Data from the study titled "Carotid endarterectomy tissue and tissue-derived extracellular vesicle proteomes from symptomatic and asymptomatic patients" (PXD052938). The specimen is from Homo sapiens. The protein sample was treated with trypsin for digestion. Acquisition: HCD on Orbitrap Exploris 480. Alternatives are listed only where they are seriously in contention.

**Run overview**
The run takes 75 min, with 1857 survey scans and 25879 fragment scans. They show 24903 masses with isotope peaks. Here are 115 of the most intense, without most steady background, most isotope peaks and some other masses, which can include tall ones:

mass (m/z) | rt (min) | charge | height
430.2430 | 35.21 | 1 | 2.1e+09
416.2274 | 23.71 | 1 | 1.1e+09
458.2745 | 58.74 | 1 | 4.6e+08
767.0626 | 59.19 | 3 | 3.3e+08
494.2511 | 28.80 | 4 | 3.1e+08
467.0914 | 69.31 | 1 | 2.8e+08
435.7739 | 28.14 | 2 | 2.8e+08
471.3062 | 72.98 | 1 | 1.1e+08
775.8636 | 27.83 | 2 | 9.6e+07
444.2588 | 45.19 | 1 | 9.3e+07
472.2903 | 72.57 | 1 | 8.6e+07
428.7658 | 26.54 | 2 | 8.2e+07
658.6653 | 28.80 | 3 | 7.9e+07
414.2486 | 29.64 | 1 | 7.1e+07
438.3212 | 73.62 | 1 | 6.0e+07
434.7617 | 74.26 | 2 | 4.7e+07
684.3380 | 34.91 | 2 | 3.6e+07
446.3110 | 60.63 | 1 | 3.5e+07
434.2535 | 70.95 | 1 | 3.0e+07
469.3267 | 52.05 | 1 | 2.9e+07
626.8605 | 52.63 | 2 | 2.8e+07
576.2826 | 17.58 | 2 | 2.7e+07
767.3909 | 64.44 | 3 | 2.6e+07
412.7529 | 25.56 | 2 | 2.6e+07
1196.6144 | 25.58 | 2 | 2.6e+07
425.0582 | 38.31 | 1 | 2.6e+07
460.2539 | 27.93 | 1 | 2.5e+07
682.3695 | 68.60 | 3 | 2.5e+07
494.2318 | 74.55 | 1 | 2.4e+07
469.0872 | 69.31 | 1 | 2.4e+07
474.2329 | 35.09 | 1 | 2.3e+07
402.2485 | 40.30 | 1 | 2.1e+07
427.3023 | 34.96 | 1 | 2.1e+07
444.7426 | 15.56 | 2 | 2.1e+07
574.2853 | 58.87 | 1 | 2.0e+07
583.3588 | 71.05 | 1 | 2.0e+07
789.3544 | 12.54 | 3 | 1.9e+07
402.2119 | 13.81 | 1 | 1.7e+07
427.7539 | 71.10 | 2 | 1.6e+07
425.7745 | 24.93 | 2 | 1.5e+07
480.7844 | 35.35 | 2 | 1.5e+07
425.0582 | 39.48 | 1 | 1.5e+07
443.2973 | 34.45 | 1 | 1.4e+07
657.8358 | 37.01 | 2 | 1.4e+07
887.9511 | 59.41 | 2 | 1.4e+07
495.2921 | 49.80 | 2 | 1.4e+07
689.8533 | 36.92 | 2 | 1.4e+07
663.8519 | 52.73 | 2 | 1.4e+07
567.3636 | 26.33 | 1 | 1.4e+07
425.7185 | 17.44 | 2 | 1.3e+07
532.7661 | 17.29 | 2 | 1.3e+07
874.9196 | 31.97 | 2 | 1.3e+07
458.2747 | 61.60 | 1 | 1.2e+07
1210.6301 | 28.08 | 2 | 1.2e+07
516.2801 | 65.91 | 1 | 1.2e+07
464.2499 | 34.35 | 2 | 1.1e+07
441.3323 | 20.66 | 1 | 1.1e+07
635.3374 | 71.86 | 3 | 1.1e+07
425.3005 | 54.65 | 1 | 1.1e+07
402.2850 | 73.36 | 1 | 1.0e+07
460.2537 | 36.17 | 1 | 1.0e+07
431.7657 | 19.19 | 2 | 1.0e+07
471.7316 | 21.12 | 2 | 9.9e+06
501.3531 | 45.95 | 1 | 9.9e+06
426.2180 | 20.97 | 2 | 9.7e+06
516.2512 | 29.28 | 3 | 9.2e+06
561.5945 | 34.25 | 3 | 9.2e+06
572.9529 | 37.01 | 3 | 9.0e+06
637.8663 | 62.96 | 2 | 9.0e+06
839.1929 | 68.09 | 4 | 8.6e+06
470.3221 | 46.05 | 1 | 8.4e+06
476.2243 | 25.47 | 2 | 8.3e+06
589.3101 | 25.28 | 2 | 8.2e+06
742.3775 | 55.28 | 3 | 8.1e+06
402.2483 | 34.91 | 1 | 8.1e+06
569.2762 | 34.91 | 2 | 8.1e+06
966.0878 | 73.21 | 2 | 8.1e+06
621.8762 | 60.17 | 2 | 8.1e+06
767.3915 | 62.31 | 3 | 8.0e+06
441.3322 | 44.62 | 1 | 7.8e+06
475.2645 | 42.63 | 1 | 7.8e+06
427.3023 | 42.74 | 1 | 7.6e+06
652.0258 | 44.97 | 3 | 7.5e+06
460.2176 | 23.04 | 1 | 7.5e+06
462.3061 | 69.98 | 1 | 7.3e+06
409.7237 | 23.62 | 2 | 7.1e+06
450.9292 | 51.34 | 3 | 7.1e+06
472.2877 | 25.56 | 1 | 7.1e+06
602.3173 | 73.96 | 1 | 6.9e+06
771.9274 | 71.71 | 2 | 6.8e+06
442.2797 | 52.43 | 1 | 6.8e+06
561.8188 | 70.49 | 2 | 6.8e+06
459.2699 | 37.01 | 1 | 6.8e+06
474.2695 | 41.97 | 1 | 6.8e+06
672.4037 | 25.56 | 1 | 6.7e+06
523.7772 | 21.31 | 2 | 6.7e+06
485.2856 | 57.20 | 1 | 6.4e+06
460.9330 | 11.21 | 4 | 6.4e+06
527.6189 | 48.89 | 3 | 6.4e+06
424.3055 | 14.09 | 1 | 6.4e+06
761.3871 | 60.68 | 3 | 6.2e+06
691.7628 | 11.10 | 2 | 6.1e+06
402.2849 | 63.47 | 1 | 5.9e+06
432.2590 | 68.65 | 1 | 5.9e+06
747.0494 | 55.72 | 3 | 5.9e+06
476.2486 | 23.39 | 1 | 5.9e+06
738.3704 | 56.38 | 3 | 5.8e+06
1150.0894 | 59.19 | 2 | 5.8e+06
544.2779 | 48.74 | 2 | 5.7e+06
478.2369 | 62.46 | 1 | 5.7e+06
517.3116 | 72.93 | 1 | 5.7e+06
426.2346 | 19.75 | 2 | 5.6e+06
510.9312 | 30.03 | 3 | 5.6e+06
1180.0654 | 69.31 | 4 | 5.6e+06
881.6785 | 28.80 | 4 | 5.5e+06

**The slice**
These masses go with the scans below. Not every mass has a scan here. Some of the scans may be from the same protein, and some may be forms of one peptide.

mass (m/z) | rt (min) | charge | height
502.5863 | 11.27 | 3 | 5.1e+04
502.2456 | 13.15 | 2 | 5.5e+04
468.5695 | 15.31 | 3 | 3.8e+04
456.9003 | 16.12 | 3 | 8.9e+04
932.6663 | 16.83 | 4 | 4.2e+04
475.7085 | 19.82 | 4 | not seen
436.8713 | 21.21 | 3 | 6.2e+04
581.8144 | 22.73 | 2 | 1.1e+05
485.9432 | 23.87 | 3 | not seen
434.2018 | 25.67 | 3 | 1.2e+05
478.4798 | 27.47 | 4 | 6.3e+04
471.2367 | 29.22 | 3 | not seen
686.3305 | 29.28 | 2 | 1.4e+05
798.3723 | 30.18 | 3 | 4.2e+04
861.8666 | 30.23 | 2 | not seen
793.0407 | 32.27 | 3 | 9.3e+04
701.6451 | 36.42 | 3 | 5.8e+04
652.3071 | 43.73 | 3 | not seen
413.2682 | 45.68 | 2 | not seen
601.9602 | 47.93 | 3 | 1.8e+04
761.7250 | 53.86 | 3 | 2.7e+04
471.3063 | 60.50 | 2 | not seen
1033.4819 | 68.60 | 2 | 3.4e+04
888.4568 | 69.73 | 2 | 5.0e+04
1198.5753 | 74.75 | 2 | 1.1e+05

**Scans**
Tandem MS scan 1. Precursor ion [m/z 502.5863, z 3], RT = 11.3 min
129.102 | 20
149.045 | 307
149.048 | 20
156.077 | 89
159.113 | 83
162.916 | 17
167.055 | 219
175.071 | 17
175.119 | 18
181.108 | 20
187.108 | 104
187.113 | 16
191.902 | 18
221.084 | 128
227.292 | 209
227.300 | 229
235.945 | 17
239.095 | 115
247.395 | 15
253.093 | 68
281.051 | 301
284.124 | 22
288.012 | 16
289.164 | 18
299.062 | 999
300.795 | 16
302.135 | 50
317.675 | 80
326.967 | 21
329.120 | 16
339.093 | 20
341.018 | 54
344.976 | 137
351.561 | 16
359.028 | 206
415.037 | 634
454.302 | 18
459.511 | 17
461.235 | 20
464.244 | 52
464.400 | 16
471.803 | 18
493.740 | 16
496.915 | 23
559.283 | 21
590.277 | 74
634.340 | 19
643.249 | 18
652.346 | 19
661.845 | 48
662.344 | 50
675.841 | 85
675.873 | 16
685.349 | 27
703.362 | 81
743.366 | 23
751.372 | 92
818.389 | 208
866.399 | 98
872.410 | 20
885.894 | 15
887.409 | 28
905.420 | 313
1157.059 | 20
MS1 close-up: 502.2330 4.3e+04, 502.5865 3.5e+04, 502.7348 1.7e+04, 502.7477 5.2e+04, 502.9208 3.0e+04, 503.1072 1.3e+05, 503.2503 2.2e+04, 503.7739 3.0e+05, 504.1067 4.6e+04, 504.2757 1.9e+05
Annotated peaks:
156.077 → y1 +H
289.164 → y5++
634.340 → y6 +G
317.675 → y6++
652.346 → y12++
464.244 → y13+++ +S
559.283 → b5
743.366 → b7 +PS
872.410 → b8 +E
675.841 → b13++
175.071 → a2
496.915 → precursor-NH3+++
Rank 1: DSSRLPSEGPRPAH (fairly high, 85%)
Protein: Flavin reductase (NADPH) (BLVRB, P30043)

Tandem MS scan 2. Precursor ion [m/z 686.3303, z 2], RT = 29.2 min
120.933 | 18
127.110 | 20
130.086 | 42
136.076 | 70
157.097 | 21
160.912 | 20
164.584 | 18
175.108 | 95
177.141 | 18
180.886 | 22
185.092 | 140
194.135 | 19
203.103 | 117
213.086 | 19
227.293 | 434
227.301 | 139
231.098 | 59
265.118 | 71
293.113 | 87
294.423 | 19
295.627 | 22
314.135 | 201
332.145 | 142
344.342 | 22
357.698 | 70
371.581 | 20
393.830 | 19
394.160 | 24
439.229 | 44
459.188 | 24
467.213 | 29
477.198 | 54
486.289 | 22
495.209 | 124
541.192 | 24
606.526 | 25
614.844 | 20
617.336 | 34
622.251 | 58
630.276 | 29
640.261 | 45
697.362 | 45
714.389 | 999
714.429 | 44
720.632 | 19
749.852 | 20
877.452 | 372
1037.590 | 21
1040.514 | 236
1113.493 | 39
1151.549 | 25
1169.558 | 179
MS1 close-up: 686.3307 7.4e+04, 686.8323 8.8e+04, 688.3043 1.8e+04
Annotated peaks:
617.336 → y6
714.389 → y7 +P
357.698 → y7++
877.452 → y8 +Y
439.229 → y8++
1040.514 → y9 +Y
1169.558 → y10 +E
203.103 → b2 +TT
332.145 → b3 +E
495.209 → b4 +Y
697.362 → y7-NH3
1151.549 → y10-H2O
185.092 → b2-H2O
314.135 → b3-H2O
477.198 → b4-H2O
640.261 → b5-H2O
175.108 → a2
467.213 → a4
213.086 → int(TE-H2O)
231.098 → int(TE)
265.118 → int(EY-CO)
293.113 → int(EY)
394.160 → int(TEY)
136.076 → Imm-Y
Rank 1: TTEYYPNGGLTR (fairly high, 90%)
Protein: Apolipoprotein(a) (LPA, P08519)

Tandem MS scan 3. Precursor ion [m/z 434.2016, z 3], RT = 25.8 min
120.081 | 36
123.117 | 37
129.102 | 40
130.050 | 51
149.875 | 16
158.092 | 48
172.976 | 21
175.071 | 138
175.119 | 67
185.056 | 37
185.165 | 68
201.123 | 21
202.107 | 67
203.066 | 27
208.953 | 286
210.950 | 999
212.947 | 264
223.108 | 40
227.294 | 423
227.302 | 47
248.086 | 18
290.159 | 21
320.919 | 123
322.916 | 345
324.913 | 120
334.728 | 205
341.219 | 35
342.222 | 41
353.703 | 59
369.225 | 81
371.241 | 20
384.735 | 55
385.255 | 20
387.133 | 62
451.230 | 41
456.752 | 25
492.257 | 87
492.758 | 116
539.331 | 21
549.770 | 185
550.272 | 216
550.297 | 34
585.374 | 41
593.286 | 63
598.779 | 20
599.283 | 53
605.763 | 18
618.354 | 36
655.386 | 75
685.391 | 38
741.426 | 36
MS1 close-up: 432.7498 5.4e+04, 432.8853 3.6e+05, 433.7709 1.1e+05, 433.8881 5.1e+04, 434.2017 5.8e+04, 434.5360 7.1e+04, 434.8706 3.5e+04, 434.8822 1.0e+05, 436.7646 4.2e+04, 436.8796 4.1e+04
Annotated peaks:
175.119 → y1 +R
451.230 → y3 +FE
550.297 → y4 +V
353.703 → y5++ +R
492.257 → y7++ +NY
549.770 → y8++ +D
593.286 → y9++ +S
203.066 → b2 +DS
158.092 → y1-NH3
185.056 → b2-H2O
175.071 → a2
120.081 → Imm-F
550.272 → y8++ M+1
Rank 1: DSDNYRVFER (high, 99%)
Protein: Endoplasmic reticulum resident protein 44 (ERP44, Q9BS26)

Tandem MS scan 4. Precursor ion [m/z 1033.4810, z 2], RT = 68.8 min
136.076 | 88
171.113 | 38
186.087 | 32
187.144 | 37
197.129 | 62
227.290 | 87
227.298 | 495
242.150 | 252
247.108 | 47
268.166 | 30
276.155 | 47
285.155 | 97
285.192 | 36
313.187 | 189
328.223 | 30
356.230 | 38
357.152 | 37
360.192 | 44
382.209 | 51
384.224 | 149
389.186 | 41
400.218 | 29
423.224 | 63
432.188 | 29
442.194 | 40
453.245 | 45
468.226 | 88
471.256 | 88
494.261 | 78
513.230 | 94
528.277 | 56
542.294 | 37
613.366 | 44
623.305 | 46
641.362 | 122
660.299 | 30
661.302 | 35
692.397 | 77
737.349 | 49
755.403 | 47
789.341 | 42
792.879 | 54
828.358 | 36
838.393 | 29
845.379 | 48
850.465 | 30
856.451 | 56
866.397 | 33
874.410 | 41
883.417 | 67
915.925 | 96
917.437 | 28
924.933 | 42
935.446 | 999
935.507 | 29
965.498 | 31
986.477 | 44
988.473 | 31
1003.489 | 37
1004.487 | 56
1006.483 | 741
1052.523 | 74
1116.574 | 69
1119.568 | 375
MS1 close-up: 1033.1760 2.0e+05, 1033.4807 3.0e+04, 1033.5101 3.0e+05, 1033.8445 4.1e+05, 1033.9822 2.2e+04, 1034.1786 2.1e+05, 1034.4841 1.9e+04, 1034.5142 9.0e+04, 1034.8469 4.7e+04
Annotated peaks:
692.397 → y6
850.465 → y8 +GT
965.498 → y9 +D
1052.523 → y10 +S
242.150 → b2 +IQ
389.186 → b3 +M[Oxidation]
828.358 → b6 +YFE
136.076 → Imm-Y
Rank 1: IQM[Oxidation]YFEWSDGTPVTFTK (fairly high, 90%)
Protein: Macrophage mannose receptor 1 (MRC1, P22897)

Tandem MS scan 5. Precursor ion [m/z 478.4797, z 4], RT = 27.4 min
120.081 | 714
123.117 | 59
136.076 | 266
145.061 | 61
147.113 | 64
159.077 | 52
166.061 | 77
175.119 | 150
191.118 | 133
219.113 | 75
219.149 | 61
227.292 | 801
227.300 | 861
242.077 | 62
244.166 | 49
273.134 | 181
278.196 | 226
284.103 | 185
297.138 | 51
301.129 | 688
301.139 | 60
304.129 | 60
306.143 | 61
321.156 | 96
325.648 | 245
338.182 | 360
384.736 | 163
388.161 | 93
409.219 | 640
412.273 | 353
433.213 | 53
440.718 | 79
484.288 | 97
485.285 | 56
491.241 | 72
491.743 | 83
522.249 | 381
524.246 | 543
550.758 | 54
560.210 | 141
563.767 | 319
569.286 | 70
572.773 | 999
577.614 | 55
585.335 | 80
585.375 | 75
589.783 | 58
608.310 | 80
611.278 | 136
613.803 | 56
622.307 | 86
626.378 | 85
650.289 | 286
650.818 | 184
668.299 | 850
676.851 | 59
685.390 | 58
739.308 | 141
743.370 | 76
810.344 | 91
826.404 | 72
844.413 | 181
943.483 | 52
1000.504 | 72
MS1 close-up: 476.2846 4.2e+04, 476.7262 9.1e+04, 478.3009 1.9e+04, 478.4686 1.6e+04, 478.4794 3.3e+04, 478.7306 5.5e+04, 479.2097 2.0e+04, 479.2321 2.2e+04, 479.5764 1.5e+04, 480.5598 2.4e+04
Annotated peaks:
175.119 → y1 +R
338.182 → y2 +Y
409.219 → y3 +A
524.246 → y4 +D
611.278 → y5 +S
306.143 → y5++
668.299 → y6 +G
301.129 → b2 +YH
388.161 → b3 +S
560.210 → b5 +GD
522.249 → b9++
572.773 → b10++ +T
622.307 → b11++ +V
650.818 → b12++ +G
321.156 → y2-NH3
297.138 → y5-H2O++
650.289 → y6-H2O
325.648 → y6-H2O++
563.767 → b10-H2O++
273.134 → a2
145.061 → int(SG)
484.288 → int(DVRL)
136.076 → Imm-Y
Rank 1: YHSGDVRLDTVGSDAYR (high, 99%)
Protein: Prostaglandin F2 receptor negative regulator (PTGFRN, Q9P2B2)

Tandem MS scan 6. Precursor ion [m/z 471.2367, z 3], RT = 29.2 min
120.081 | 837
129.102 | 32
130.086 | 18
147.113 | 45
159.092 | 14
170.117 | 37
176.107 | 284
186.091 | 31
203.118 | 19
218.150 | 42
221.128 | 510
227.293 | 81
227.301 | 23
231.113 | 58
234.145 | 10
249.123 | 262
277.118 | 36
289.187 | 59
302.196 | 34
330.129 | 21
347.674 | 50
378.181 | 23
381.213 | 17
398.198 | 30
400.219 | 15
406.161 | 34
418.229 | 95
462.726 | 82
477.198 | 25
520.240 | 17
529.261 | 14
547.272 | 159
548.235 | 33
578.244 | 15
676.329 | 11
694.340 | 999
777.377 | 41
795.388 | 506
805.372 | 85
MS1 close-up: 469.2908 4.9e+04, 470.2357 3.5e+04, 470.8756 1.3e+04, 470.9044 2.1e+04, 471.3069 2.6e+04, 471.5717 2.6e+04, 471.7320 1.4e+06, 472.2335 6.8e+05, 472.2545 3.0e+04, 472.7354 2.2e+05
Annotated peaks:
147.113 → y1 +K
234.145 → y2 +S
381.213 → y3 +F
129.102 → y1-H2O
130.086 → y1-NH3
398.198 → y7-H2O++
520.240 → y9-NH3++
120.081 → Imm-F
Rank 1: QRAQDGDFIFSK (fairly high, 90%)
Protein: Prostaglandin F2 receptor negative regulator (PTGFRN, Q9P2B2)
Another precursor seems to contribute: FTFEEAAK/2 at m/z 471.73, with y2 218.150, b2 249.123, y3 289.187, y4 418.229, y5 547.272, y6 694.340, y7 795.388

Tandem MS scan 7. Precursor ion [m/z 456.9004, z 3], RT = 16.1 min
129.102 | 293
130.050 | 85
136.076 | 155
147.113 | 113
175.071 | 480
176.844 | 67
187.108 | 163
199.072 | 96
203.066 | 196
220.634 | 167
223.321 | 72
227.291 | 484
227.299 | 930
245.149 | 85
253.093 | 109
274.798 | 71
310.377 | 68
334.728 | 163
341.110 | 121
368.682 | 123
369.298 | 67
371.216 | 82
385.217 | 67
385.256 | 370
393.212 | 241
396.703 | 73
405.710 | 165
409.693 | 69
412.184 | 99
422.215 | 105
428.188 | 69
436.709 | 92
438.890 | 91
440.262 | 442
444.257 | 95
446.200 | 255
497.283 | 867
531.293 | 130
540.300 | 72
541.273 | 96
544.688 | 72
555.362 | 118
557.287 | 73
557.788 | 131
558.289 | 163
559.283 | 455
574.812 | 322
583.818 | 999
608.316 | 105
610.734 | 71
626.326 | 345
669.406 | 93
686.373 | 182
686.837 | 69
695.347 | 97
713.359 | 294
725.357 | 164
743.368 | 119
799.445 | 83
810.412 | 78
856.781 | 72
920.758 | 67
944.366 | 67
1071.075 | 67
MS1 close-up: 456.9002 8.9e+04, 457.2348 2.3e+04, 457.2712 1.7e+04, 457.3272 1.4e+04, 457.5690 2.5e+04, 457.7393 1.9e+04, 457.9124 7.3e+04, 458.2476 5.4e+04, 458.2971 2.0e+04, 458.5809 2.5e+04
Against scan 1, the neutral mass is about 137.06 Da lighter. Shared peaks include that scan's b5 and b7. Shifted by that mass, divided by the ion's charge: scan 1's y5++ to 220.634 (y4++ here), y6 to 497.283 (y5 here), y12++ to 583.818 (y11++ here).
Annotated peaks:
187.108 → y2 +PA
440.262 → y4 +PR
220.634 → y4++
497.283 → y5 +G
626.326 → y6 +E
713.359 → y7 +S
810.412 → y8 +P
405.710 → y8++
540.300 → y10++ +RL
583.818 → y11++ +S
203.066 → b2 +DS
446.200 → b4 +SR
559.283 → b5 +L
743.368 → b7 +PS
436.709 → b8++ +E
608.316 → y6-H2O
695.347 → y7-H2O
396.703 → y8-H2O++
531.293 → y10-H2O++
574.812 → y11-H2O++
428.188 → b4-H2O
541.273 → b5-H2O
725.357 → b7-H2O
175.071 → a2
444.257 → int(SSRL)
Rank 1: DSSRLPSEGPRPA (high, 99%)
Protein: Flavin reductase (NADPH) (BLVRB, P30043)

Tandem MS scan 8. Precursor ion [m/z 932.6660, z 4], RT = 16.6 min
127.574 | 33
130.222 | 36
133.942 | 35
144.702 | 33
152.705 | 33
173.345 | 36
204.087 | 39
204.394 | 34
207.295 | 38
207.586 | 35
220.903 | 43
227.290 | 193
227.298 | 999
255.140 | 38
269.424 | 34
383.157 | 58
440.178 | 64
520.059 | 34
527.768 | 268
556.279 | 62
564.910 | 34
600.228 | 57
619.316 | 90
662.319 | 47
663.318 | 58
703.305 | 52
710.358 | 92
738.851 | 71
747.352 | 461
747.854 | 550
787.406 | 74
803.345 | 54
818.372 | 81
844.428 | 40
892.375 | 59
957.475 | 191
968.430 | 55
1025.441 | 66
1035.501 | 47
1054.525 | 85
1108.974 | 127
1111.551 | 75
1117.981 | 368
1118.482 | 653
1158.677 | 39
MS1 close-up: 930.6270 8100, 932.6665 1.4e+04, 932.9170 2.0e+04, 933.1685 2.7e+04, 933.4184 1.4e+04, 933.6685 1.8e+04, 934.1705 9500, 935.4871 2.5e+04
Annotated peaks:
619.316 → y6
787.406 → y8 +PA
844.428 → y9 +G
957.475 → y10 +P[Oxidation]
1054.525 → y11 +P
527.768 → y11++
1111.551 → y12 +G
556.279 → y12++
662.319 → y14++ +PD
747.352 → y16++ +P[Oxidation]G
710.358 → b8
818.372 → b18++
1025.441 → b22++
1117.981 → b24++ +GQ
1108.974 → b24-H2O++
383.157 → int(P[Oxidation]GPD)
440.178 → int(P[Oxidation]GPDG)
600.228 → int(P[Oxidation]GEDGQ)
747.854 → y16++ M+1
1118.482 → b24++ M+1
Rank 1: VGDRGPAGP[Oxidation]P[Oxidation]GGP[Oxidation]GDKGDP[Oxidation]GEDGQP[Oxidation]GPDGPP[Oxidation]GPAGTTGQR (very low, 35%)
Protein: Collagen alpha-2(V) chain (COL5A2, P05997), if the peptide is right

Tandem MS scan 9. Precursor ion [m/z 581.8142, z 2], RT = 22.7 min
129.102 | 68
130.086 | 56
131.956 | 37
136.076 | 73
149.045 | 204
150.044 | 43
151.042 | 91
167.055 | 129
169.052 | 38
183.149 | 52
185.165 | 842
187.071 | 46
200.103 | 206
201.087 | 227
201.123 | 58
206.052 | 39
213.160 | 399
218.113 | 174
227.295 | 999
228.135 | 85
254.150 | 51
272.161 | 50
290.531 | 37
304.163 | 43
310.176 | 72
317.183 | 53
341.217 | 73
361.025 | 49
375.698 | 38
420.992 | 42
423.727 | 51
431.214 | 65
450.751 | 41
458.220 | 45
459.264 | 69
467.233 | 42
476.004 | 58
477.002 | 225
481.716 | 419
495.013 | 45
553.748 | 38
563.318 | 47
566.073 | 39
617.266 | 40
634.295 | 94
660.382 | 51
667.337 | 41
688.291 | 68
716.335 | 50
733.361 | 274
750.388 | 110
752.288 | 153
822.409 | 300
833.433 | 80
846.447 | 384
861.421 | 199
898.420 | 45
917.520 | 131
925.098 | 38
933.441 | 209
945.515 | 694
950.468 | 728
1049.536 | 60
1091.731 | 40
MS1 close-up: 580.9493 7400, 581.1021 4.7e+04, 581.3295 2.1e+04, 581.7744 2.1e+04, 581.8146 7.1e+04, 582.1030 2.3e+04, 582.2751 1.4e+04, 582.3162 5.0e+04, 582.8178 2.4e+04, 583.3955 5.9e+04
Annotated peaks:
218.113 → y2 +QA
317.183 → y3 +V
822.409 → y7
950.468 → y8 +Q
1049.536 → y9 +V
213.160 → b2 +LV
341.217 → b3 +Q
660.382 → b5 +YR
846.447 → b7 +GE
423.727 → b7++
945.515 → b8 +V
200.103 → y2-H2O
201.087 → y2-NH3
933.441 → y8-NH3
185.165 → a2
917.520 → a8
187.071 → int(GE)
228.135 → int(VQ)
136.076 → Imm-Y
Rank 1: LVQYRGEVQA (high, 99%)
Protein: Apolipoprotein E (APOE, P02649)

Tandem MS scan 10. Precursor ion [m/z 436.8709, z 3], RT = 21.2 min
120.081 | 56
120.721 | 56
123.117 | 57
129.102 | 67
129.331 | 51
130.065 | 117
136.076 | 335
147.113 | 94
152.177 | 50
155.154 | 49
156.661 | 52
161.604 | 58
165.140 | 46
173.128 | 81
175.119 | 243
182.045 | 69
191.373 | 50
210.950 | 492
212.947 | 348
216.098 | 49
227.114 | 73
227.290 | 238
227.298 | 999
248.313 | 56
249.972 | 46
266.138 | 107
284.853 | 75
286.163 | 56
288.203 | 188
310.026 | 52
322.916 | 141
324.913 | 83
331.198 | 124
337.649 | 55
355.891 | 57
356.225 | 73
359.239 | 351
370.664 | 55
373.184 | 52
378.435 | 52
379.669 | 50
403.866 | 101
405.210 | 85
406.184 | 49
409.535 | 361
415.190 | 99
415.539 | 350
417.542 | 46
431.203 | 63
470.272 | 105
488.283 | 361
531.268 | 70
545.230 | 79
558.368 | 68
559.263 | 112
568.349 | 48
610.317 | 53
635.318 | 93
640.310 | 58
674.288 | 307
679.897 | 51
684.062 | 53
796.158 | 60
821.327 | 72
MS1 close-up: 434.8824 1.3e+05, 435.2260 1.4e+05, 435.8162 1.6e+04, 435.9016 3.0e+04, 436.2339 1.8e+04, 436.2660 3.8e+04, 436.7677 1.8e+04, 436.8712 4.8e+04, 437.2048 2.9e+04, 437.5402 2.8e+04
Annotated peaks:
175.119 → y1 +R
288.203 → y2 +L
359.239 → y3 +A
488.283 → y4 +E
635.318 → y5 +M[Oxidation]
373.184 → b3 +SRE
559.263 → b4 +W
674.288 → b5 +D
337.649 → b5++
821.327 → b6 +M[Oxidation]
470.272 → y4-H2O
227.114 → b2-NH3
531.268 → a4
415.539 → precursor-CH4SO+++
Rank 1: SREWDM[Oxidation]EALR (high, 99%)
Protein: Cytoskeleton-associated protein 4 (CKAP4, Q07065)

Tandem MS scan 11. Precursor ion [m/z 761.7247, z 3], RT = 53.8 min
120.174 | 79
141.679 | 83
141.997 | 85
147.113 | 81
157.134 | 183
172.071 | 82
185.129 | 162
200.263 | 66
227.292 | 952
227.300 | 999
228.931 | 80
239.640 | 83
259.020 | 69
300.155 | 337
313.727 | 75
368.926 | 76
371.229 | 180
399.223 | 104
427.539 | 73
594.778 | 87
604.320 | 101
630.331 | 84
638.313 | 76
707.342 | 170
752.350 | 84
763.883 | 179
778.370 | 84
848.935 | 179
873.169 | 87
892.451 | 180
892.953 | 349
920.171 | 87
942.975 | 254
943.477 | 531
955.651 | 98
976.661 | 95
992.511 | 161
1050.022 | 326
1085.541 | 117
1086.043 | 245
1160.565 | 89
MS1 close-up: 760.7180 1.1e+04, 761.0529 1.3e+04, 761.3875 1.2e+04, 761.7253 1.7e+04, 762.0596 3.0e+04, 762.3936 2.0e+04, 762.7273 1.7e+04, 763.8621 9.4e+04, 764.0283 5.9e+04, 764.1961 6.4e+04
Annotated peaks:
147.113 → y1 +K
707.342 → y13++
763.883 → y14++ +I
848.935 → y16++ +GL
892.451 → y17++ +S
942.975 → y18++ +T
992.511 → y19++ +V
1050.022 → y20++ +D
1085.541 → y21++ +A
185.129 → b2 +IA
300.155 → b3 +D
399.223 → b4 +V
892.953 → b18-H2O++
157.134 → a2
371.229 → a4
943.477 → y18++ M+1
1086.043 → y21++ M+1
Rank 1: IADVTSGLIGGEDGRVYVYNGK (fairly high, 90%)
Protein: Phosphatidylinositol-glycan-specific phospholipase D (GPLD1, P80108)

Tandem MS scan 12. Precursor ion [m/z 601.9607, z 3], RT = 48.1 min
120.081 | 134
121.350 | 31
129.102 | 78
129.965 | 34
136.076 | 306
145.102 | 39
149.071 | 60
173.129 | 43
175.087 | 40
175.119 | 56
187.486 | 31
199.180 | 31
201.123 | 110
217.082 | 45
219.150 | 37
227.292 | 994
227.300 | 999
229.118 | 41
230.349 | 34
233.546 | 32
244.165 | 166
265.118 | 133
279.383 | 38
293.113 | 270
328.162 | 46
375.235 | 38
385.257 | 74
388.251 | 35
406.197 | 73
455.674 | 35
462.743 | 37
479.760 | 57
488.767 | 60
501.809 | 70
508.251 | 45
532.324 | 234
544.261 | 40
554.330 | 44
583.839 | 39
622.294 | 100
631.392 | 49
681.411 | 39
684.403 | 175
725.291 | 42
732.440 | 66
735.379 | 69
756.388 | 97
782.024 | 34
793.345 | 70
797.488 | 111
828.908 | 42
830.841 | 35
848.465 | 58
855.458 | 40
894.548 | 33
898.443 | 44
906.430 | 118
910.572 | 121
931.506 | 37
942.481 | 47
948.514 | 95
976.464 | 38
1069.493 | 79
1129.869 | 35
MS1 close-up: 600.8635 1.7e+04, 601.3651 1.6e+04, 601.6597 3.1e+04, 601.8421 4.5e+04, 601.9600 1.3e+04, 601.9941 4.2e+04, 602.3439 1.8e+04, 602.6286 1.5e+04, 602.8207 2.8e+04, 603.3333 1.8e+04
Annotated peaks:
175.119 → y1 +R
508.251 → y4 +DFA
622.294 → y5 +N
735.379 → y6 +L
898.443 → y7 +Y
828.908 → y14++
793.345 → b7
906.430 → b8 +I
1069.493 → b9 +Y
120.081 → Imm-F
136.076 → Imm-Y
Rank 1: FSEREGSIYLNDFAR (high, 99%)
Protein: Stabilin-1 (STAB1, Q9NY15)

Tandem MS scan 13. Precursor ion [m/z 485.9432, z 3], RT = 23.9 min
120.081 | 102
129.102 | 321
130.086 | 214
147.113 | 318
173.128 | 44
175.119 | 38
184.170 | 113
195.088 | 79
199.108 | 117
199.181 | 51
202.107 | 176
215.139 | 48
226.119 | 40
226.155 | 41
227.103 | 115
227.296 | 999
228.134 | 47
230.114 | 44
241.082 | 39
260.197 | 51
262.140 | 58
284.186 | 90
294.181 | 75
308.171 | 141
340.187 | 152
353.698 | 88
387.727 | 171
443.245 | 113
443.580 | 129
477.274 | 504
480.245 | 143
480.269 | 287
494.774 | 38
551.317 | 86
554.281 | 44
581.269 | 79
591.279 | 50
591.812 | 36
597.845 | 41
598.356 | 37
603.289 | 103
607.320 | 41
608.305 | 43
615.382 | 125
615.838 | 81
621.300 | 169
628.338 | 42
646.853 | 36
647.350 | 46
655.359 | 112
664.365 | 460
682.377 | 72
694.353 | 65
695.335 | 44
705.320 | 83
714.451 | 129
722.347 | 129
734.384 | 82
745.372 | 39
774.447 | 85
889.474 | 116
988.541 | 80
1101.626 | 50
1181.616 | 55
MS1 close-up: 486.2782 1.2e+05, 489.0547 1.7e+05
Annotated peaks:
147.113 → y1 +K
262.140 → y2 +D
774.447 → y7
387.727 → y7++
889.474 → y8 +N[Deamidated]
988.541 → y9 +V
494.774 → y9++
1101.626 → y10 +L
551.317 → y10++
615.838 → y11++ +E
664.365 → y12++ +P
443.245 → y12+++
226.155 → b2 +KP
682.377 → b6
597.845 → b11++
655.359 → b12++ +D
129.102 → y1-H2O
130.086 → y1-NH3
607.320 → y11-NH3++
480.269 → precursor-NH3+++
340.187 → int(PEL)
554.281 → int(PELVN[Deamidated])
443.580 → y12+++ M+1
Rank 1: KPELVN[Deamidated]GRLSVDK (high, 99%)
Protein: C4b-binding protein alpha chain (C4BPA, P04003)

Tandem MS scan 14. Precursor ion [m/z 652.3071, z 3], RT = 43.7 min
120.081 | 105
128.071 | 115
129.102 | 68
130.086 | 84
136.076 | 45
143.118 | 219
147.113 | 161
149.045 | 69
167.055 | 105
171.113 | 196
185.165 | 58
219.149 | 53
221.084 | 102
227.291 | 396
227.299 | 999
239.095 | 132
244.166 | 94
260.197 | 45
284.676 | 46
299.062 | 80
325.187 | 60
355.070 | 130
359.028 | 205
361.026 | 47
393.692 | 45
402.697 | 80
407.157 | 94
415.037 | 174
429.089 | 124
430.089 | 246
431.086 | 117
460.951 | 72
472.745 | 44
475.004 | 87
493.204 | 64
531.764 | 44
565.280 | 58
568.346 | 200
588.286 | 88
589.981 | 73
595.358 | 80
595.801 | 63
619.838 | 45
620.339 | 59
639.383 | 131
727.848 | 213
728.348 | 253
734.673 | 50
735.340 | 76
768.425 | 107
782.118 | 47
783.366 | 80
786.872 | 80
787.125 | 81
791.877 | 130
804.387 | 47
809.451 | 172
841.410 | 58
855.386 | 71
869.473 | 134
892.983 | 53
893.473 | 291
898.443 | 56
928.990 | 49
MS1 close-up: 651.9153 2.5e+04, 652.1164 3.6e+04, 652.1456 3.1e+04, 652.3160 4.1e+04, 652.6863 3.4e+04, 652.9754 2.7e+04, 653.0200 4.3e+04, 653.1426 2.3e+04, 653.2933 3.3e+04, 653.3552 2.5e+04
Annotated peaks:
147.113 → y1 +K
244.166 → y2 +P
171.113 → y3++ +P
588.286 → y5 +SC[Carbamidomethyl]
735.340 → y6 +F
855.386 → b14++
129.102 → y1-H2O
130.086 → y1-NH3
120.081 → Imm-F
136.076 → Imm-Y
Rank 1: EKIYSTAFDYFSC[Carbamidomethyl]PPK selected as M+2 (very low, 35%)
Protein: Phosphatidylinositol 4-kinase alpha (PI4KA, P42356) (or a close relative), if the peptide is right

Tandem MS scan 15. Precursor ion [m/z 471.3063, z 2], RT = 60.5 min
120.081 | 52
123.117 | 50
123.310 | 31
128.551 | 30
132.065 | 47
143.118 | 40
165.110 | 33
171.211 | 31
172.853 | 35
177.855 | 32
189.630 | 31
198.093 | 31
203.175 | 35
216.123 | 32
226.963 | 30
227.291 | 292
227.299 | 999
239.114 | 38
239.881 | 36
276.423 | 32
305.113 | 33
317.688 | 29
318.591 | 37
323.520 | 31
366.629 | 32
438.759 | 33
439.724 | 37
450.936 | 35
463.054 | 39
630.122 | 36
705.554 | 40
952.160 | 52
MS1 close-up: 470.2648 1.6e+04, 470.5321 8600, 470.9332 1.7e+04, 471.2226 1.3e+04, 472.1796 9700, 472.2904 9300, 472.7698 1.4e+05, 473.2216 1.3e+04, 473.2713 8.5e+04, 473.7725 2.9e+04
Annotated peaks: no assignments
Rank 1: none found

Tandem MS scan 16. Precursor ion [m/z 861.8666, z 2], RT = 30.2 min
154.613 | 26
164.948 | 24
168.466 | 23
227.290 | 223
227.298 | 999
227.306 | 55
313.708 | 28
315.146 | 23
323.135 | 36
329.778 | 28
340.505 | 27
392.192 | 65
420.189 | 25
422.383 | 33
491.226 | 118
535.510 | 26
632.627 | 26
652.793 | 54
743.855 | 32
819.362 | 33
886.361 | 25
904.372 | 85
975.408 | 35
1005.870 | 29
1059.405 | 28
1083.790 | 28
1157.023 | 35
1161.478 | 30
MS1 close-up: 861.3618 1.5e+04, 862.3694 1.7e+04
Annotated peaks:
904.372 → y8
975.408 → y9 +A
1161.478 → y11 +DA
323.135 → b4
420.189 → b5 +P
491.226 → b6 +A
819.362 → b10
886.361 → y8-H2O
392.192 → a5
Rank 1: [Gln->pyro-Glu]-QGGPPAADAAGPDDM[Oxidation]EPK (fairly high, 90%)
Protein: Sarcospan (SSPN, Q14714)

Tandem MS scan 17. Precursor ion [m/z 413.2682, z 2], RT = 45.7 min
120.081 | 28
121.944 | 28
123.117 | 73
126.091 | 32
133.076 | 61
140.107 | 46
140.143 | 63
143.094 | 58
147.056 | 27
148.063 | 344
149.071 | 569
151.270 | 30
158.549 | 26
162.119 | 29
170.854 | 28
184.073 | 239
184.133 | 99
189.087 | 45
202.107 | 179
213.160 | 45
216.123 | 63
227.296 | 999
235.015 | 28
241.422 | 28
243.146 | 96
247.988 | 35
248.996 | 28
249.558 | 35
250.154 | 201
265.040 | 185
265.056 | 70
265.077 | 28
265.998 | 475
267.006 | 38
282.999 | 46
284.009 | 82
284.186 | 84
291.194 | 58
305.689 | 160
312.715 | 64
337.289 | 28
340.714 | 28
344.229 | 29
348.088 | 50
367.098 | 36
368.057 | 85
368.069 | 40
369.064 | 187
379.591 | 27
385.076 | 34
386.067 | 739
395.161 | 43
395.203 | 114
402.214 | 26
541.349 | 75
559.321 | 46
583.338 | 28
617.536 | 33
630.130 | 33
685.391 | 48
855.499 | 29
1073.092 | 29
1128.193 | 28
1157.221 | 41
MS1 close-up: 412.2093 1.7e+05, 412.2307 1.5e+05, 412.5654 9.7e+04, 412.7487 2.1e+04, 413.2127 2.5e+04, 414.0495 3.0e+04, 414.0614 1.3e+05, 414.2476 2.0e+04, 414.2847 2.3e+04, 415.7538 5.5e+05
Annotated peaks: no assignments
Rank 1: unassigned

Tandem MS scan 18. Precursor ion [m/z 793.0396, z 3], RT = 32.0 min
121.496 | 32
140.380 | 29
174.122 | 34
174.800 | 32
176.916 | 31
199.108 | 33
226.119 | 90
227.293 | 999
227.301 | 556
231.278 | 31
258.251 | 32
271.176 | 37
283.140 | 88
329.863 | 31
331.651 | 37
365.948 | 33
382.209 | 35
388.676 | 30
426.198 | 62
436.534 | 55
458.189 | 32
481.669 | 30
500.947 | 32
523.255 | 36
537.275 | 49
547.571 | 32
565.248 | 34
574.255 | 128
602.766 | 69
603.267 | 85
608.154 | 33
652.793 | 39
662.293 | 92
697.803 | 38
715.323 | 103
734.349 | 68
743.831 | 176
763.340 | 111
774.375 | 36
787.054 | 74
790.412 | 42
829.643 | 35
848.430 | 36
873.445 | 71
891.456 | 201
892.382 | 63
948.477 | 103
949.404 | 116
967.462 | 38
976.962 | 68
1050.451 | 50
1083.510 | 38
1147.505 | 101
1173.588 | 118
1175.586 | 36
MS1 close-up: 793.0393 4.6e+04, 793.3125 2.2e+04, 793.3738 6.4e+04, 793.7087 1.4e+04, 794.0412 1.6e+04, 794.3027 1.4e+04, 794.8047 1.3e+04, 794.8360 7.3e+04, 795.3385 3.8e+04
Annotated peaks:
662.293 → y6
331.651 → y6++
763.340 → y7 +T
892.382 → y8 +E
949.404 → y9 +G
1050.451 → y10 +T
1147.505 → y11 +P
574.255 → y11++
602.766 → y12++ +G
715.323 → y14++ +PQ
743.831 → y15++ +G
426.198 → b5
523.255 → b6 +P
891.456 → b10
948.477 → b11 +G
1173.588 → b13 +PQ
1083.510 → y11-CH4SO
565.248 → y11-H2O++
967.462 → y20-H2O++
774.375 → b9-H2O
873.445 → b10-H2O
283.140 → int(GPQ)
382.209 → int(VGPQ)
603.267 → y12++ M+1
Rank 1: TGPP[Oxidation]GPP[Oxidation]GVVGPQGPTGETGPM[Oxidation]GER (very low, 30%)
Protein: Collagen alpha-1(V) chain (COL5A1, P20908), if the peptide is right

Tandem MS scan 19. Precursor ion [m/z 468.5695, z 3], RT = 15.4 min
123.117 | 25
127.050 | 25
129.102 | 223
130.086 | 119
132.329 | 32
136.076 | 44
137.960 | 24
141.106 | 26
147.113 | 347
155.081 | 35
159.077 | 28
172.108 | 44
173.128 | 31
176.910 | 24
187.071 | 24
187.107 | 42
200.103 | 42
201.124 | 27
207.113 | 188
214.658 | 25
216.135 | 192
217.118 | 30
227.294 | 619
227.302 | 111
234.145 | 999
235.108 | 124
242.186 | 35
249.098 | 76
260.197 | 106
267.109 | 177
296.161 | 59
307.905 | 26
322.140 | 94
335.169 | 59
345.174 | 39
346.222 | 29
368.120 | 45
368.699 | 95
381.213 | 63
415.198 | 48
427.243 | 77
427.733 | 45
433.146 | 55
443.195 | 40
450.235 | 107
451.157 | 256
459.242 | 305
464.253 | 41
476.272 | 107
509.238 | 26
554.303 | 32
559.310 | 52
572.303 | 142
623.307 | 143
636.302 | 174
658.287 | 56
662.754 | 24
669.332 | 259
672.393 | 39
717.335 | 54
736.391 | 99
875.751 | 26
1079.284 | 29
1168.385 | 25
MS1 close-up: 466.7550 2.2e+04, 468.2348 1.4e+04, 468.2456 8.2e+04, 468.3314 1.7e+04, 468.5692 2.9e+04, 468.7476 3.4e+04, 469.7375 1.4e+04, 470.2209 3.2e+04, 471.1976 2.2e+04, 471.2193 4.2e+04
Annotated peaks:
147.113 → y1 +K
464.253 → y4 +IGM[Oxidation]
636.302 → y6 +GD
159.077 → b2 +SA
554.303 → b6
669.332 → b7 +D
335.169 → b7++
129.102 → y1-H2O
130.086 → y1-NH3
572.303 → y6-CH4SO
Rank 1: SARPAADVGDIGM[Oxidation]K (fairly high, 90%)
Protein: Sialic acid-binding Ig-like lectin 7 (SIGLEC7, Q9Y286)

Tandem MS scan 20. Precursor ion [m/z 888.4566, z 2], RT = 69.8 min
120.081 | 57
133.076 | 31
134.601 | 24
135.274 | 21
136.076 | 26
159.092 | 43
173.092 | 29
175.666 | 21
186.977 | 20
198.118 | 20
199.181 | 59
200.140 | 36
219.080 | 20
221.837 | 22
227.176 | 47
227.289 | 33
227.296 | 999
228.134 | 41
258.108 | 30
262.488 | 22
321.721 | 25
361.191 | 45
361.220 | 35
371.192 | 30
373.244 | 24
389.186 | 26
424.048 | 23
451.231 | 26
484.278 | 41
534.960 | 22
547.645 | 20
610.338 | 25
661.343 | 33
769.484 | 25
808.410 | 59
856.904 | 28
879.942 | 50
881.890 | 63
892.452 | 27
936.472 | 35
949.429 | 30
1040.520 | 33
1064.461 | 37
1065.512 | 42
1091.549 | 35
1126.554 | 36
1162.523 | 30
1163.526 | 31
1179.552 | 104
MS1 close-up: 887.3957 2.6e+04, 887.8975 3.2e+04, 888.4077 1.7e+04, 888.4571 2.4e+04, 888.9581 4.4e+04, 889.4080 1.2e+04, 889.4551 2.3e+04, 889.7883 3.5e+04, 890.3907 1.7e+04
Annotated peaks:
361.220 → y3 +VSR
661.343 → y5 +NW
808.410 → y6 +F
936.472 → y7 +Q
1065.512 → y8 +E
1179.552 → y9 +N
227.176 → b2 +LL
484.278 → b4 +EQ
1162.523 → y9-NH3
199.181 → a2
879.942 → precursor-NH3++
371.192 → int(LEQ)
120.081 → Imm-F
159.092 → Imm-W
1163.526 → y9-NH3 M+1
Rank 1: LLEQLNEQFNWVSR (high, 99%)
Protein: Clusterin (CLU, P10909)

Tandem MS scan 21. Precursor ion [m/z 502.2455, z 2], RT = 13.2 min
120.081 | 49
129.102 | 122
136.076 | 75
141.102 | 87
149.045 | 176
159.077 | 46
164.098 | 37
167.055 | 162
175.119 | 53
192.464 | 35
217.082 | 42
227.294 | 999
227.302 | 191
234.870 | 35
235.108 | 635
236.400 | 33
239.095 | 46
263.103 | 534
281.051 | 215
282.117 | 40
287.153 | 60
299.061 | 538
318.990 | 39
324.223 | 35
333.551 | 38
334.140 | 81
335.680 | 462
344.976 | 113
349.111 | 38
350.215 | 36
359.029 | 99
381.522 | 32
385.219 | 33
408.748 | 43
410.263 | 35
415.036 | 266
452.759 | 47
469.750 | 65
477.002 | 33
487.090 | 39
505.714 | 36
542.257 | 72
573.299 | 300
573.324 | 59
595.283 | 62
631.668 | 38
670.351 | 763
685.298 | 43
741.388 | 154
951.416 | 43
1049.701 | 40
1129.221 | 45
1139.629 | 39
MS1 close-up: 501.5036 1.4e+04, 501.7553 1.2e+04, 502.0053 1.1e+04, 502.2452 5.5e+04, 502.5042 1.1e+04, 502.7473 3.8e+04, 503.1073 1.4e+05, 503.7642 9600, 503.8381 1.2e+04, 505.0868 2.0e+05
Annotated peaks:
573.299 → y5
287.153 → y5++
670.351 → y6 +P
335.680 → y6++
741.388 → y7 +A
263.103 → b2 +DF
334.140 → b3 +A
129.102 → y1-H2O
385.219 → y3-H2O
235.108 → a2
120.081 → Imm-F
Rank 1: DFAPP[Oxidation]GQQK (low, 40%)
Protein: Voltage-gated monoatomic cation channel TMEM109 (TMEM109, Q9BVC6), if the peptide is right

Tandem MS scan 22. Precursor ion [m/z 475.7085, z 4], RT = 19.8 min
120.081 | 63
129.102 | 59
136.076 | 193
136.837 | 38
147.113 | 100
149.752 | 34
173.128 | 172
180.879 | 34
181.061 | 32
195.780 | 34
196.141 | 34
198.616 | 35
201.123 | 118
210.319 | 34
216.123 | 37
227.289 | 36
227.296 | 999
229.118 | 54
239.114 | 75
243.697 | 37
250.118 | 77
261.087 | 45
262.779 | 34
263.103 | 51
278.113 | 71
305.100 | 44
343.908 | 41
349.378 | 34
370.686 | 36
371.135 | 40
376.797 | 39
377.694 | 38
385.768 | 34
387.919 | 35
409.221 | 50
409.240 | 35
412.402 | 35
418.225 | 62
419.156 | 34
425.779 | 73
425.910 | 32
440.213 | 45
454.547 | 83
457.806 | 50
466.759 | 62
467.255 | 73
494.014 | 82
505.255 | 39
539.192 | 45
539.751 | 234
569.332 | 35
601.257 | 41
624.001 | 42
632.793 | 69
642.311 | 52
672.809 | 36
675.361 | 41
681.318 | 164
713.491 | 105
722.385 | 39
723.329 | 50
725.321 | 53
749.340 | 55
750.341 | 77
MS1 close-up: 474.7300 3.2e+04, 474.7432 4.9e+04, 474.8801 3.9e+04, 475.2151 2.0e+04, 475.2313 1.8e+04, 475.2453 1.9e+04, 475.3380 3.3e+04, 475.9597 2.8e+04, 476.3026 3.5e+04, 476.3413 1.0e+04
Annotated peaks:
505.255 → y4
642.311 → y5 +H
539.751 → y10++
632.793 → y11++ +W
681.318 → y12++ +P
454.547 → y12+++
278.113 → b2 +NY
539.192 → b4 +NM[Oxidation]
672.809 → y12-NH3++
261.087 → b2-NH3
250.118 → a2
136.076 → Imm-Y
Rank 1: NYNM[Oxidation]PWGAGHNHC[Carbamidomethyl]LGR (fairly high, 90%)
Protein: Prostacyclin synthase (PTGIS, Q16647)

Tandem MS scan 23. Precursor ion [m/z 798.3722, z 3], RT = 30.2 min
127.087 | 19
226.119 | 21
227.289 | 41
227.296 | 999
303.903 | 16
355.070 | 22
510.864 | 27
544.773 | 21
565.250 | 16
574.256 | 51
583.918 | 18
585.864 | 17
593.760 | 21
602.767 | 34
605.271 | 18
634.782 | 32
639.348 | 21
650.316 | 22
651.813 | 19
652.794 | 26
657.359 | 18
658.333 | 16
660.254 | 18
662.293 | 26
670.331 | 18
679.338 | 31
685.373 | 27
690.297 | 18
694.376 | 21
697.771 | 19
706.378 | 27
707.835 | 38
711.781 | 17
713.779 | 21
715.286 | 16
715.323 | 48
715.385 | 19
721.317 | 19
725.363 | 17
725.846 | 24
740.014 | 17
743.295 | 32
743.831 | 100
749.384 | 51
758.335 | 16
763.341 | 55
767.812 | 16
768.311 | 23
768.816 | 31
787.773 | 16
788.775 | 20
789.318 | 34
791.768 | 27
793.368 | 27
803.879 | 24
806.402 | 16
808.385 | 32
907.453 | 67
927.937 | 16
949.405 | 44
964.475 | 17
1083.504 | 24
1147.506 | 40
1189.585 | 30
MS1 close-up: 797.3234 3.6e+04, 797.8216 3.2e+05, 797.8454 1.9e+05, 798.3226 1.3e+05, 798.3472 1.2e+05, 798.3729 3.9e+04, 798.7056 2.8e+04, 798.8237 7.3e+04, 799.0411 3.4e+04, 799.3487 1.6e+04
Annotated peaks:
605.271 → y5
662.293 → y6 +G
763.341 → y7 +T
949.405 → y9 +GE
1147.506 → y11 +PT
574.256 → y11++
602.767 → y12++ +G
715.323 → y14++ +PQ
743.831 → y15++ +G
793.368 → y16++ +V
927.937 → y19++ +P[Oxidation]GV
808.385 → b9
907.453 → b10 +V
964.475 → b11 +G
1189.585 → b13 +PQ
1083.504 → y11-CH4SO
565.250 → y11-H2O++
593.760 → y12-H2O++
Rank 1: TGPP[Oxidation]GP[Oxidation]P[Oxidation]GVVGPQGPTGETGPM[Oxidation]GER (very low, 15%); or TGP[Oxidation]P[Oxidation]GPP[Oxidation]GVVGPQGPTGETGPM[Oxidation]GER (very low, 15%)
Protein: Collagen alpha-1(V) chain (COL5A1, P20908), if the peptide is right

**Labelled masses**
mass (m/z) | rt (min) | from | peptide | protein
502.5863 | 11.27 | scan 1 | DSSRLPSEGPRPAH | BLVRB
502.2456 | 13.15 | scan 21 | DFAPP[Oxidation]GQQK (only a guess) | TMEM109, if the peptide is right
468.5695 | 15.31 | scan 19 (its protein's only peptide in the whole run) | SARPAADVGDIGM[Oxidation]K | SIGLEC7 (rests on one peptide)
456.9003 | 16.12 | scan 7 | DSSRLPSEGPRPA | BLVRB
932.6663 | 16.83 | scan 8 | VGDRGPAGP[Oxidation]P[Oxidation]GGP[Oxidation]GDKGDP[Oxidation]GEDGQP[Oxidation]GPDGPP[Oxidation]GPAGTTGQR (only a guess) | COL5A2, if the peptide is right
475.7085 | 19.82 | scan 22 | NYNM[Oxidation]PWGAGHNHC[Carbamidomethyl]LGR | PTGIS
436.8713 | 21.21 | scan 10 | SREWDM[Oxidation]EALR | CKAP4
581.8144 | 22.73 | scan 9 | LVQYRGEVQA | APOE
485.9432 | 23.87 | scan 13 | KPELVN[Deamidated]GRLSVDK | C4BPA
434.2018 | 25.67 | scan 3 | DSDNYRVFER | ERP44
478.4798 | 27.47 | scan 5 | YHSGDVRLDTVGSDAYR | PTGFRN
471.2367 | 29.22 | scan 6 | QRAQDGDFIFSK | PTGFRN
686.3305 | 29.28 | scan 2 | TTEYYPNGGLTR | LPA
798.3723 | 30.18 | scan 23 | TGPP[Oxidation]GP[Oxidation]P[Oxidation]GVVGPQGPTGETGPM[Oxidation]GER (only a guess) | COL5A1, if the peptide is right
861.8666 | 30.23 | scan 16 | [Gln->pyro-Glu]-QGGPPAADAAGPDDM[Oxidation]EPK | SSPN
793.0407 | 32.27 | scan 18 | TGPP[Oxidation]GPP[Oxidation]GVVGPQGPTGETGPM[Oxidation]GER (only a guess) | COL5A1, if the peptide is right
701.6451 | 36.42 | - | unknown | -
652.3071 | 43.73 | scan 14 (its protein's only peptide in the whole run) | EKIYSTAFDYFSC[Carbamidomethyl]PPK selected as M+2 (only a guess) | PI4KA (or a close relative), if the peptide is right (rests on one peptide)
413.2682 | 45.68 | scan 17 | unknown | -
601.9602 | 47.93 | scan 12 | FSEREGSIYLNDFAR | STAB1
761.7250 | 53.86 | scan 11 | IADVTSGLIGGEDGRVYVYNGK | GPLD1
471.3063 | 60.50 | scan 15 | unknown | -
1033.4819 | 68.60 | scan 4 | IQM[Oxidation]YFEWSDGTPVTFTK | MRC1
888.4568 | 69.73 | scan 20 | LLEQLNEQFNWVSR | CLU
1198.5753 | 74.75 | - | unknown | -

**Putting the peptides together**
- Scans 1 and 7: 2 peptides of Flavin reductase (NADPH) (BLVRB, P30043). These scans cover residues 36-49 of its 206 residues.
- Scans 5 and 6: 2 peptides of Prostaglandin F2 receptor negative regulator (PTGFRN, Q9P2B2). These scans cover residues 215-231 and 481-492 of its 879 residues.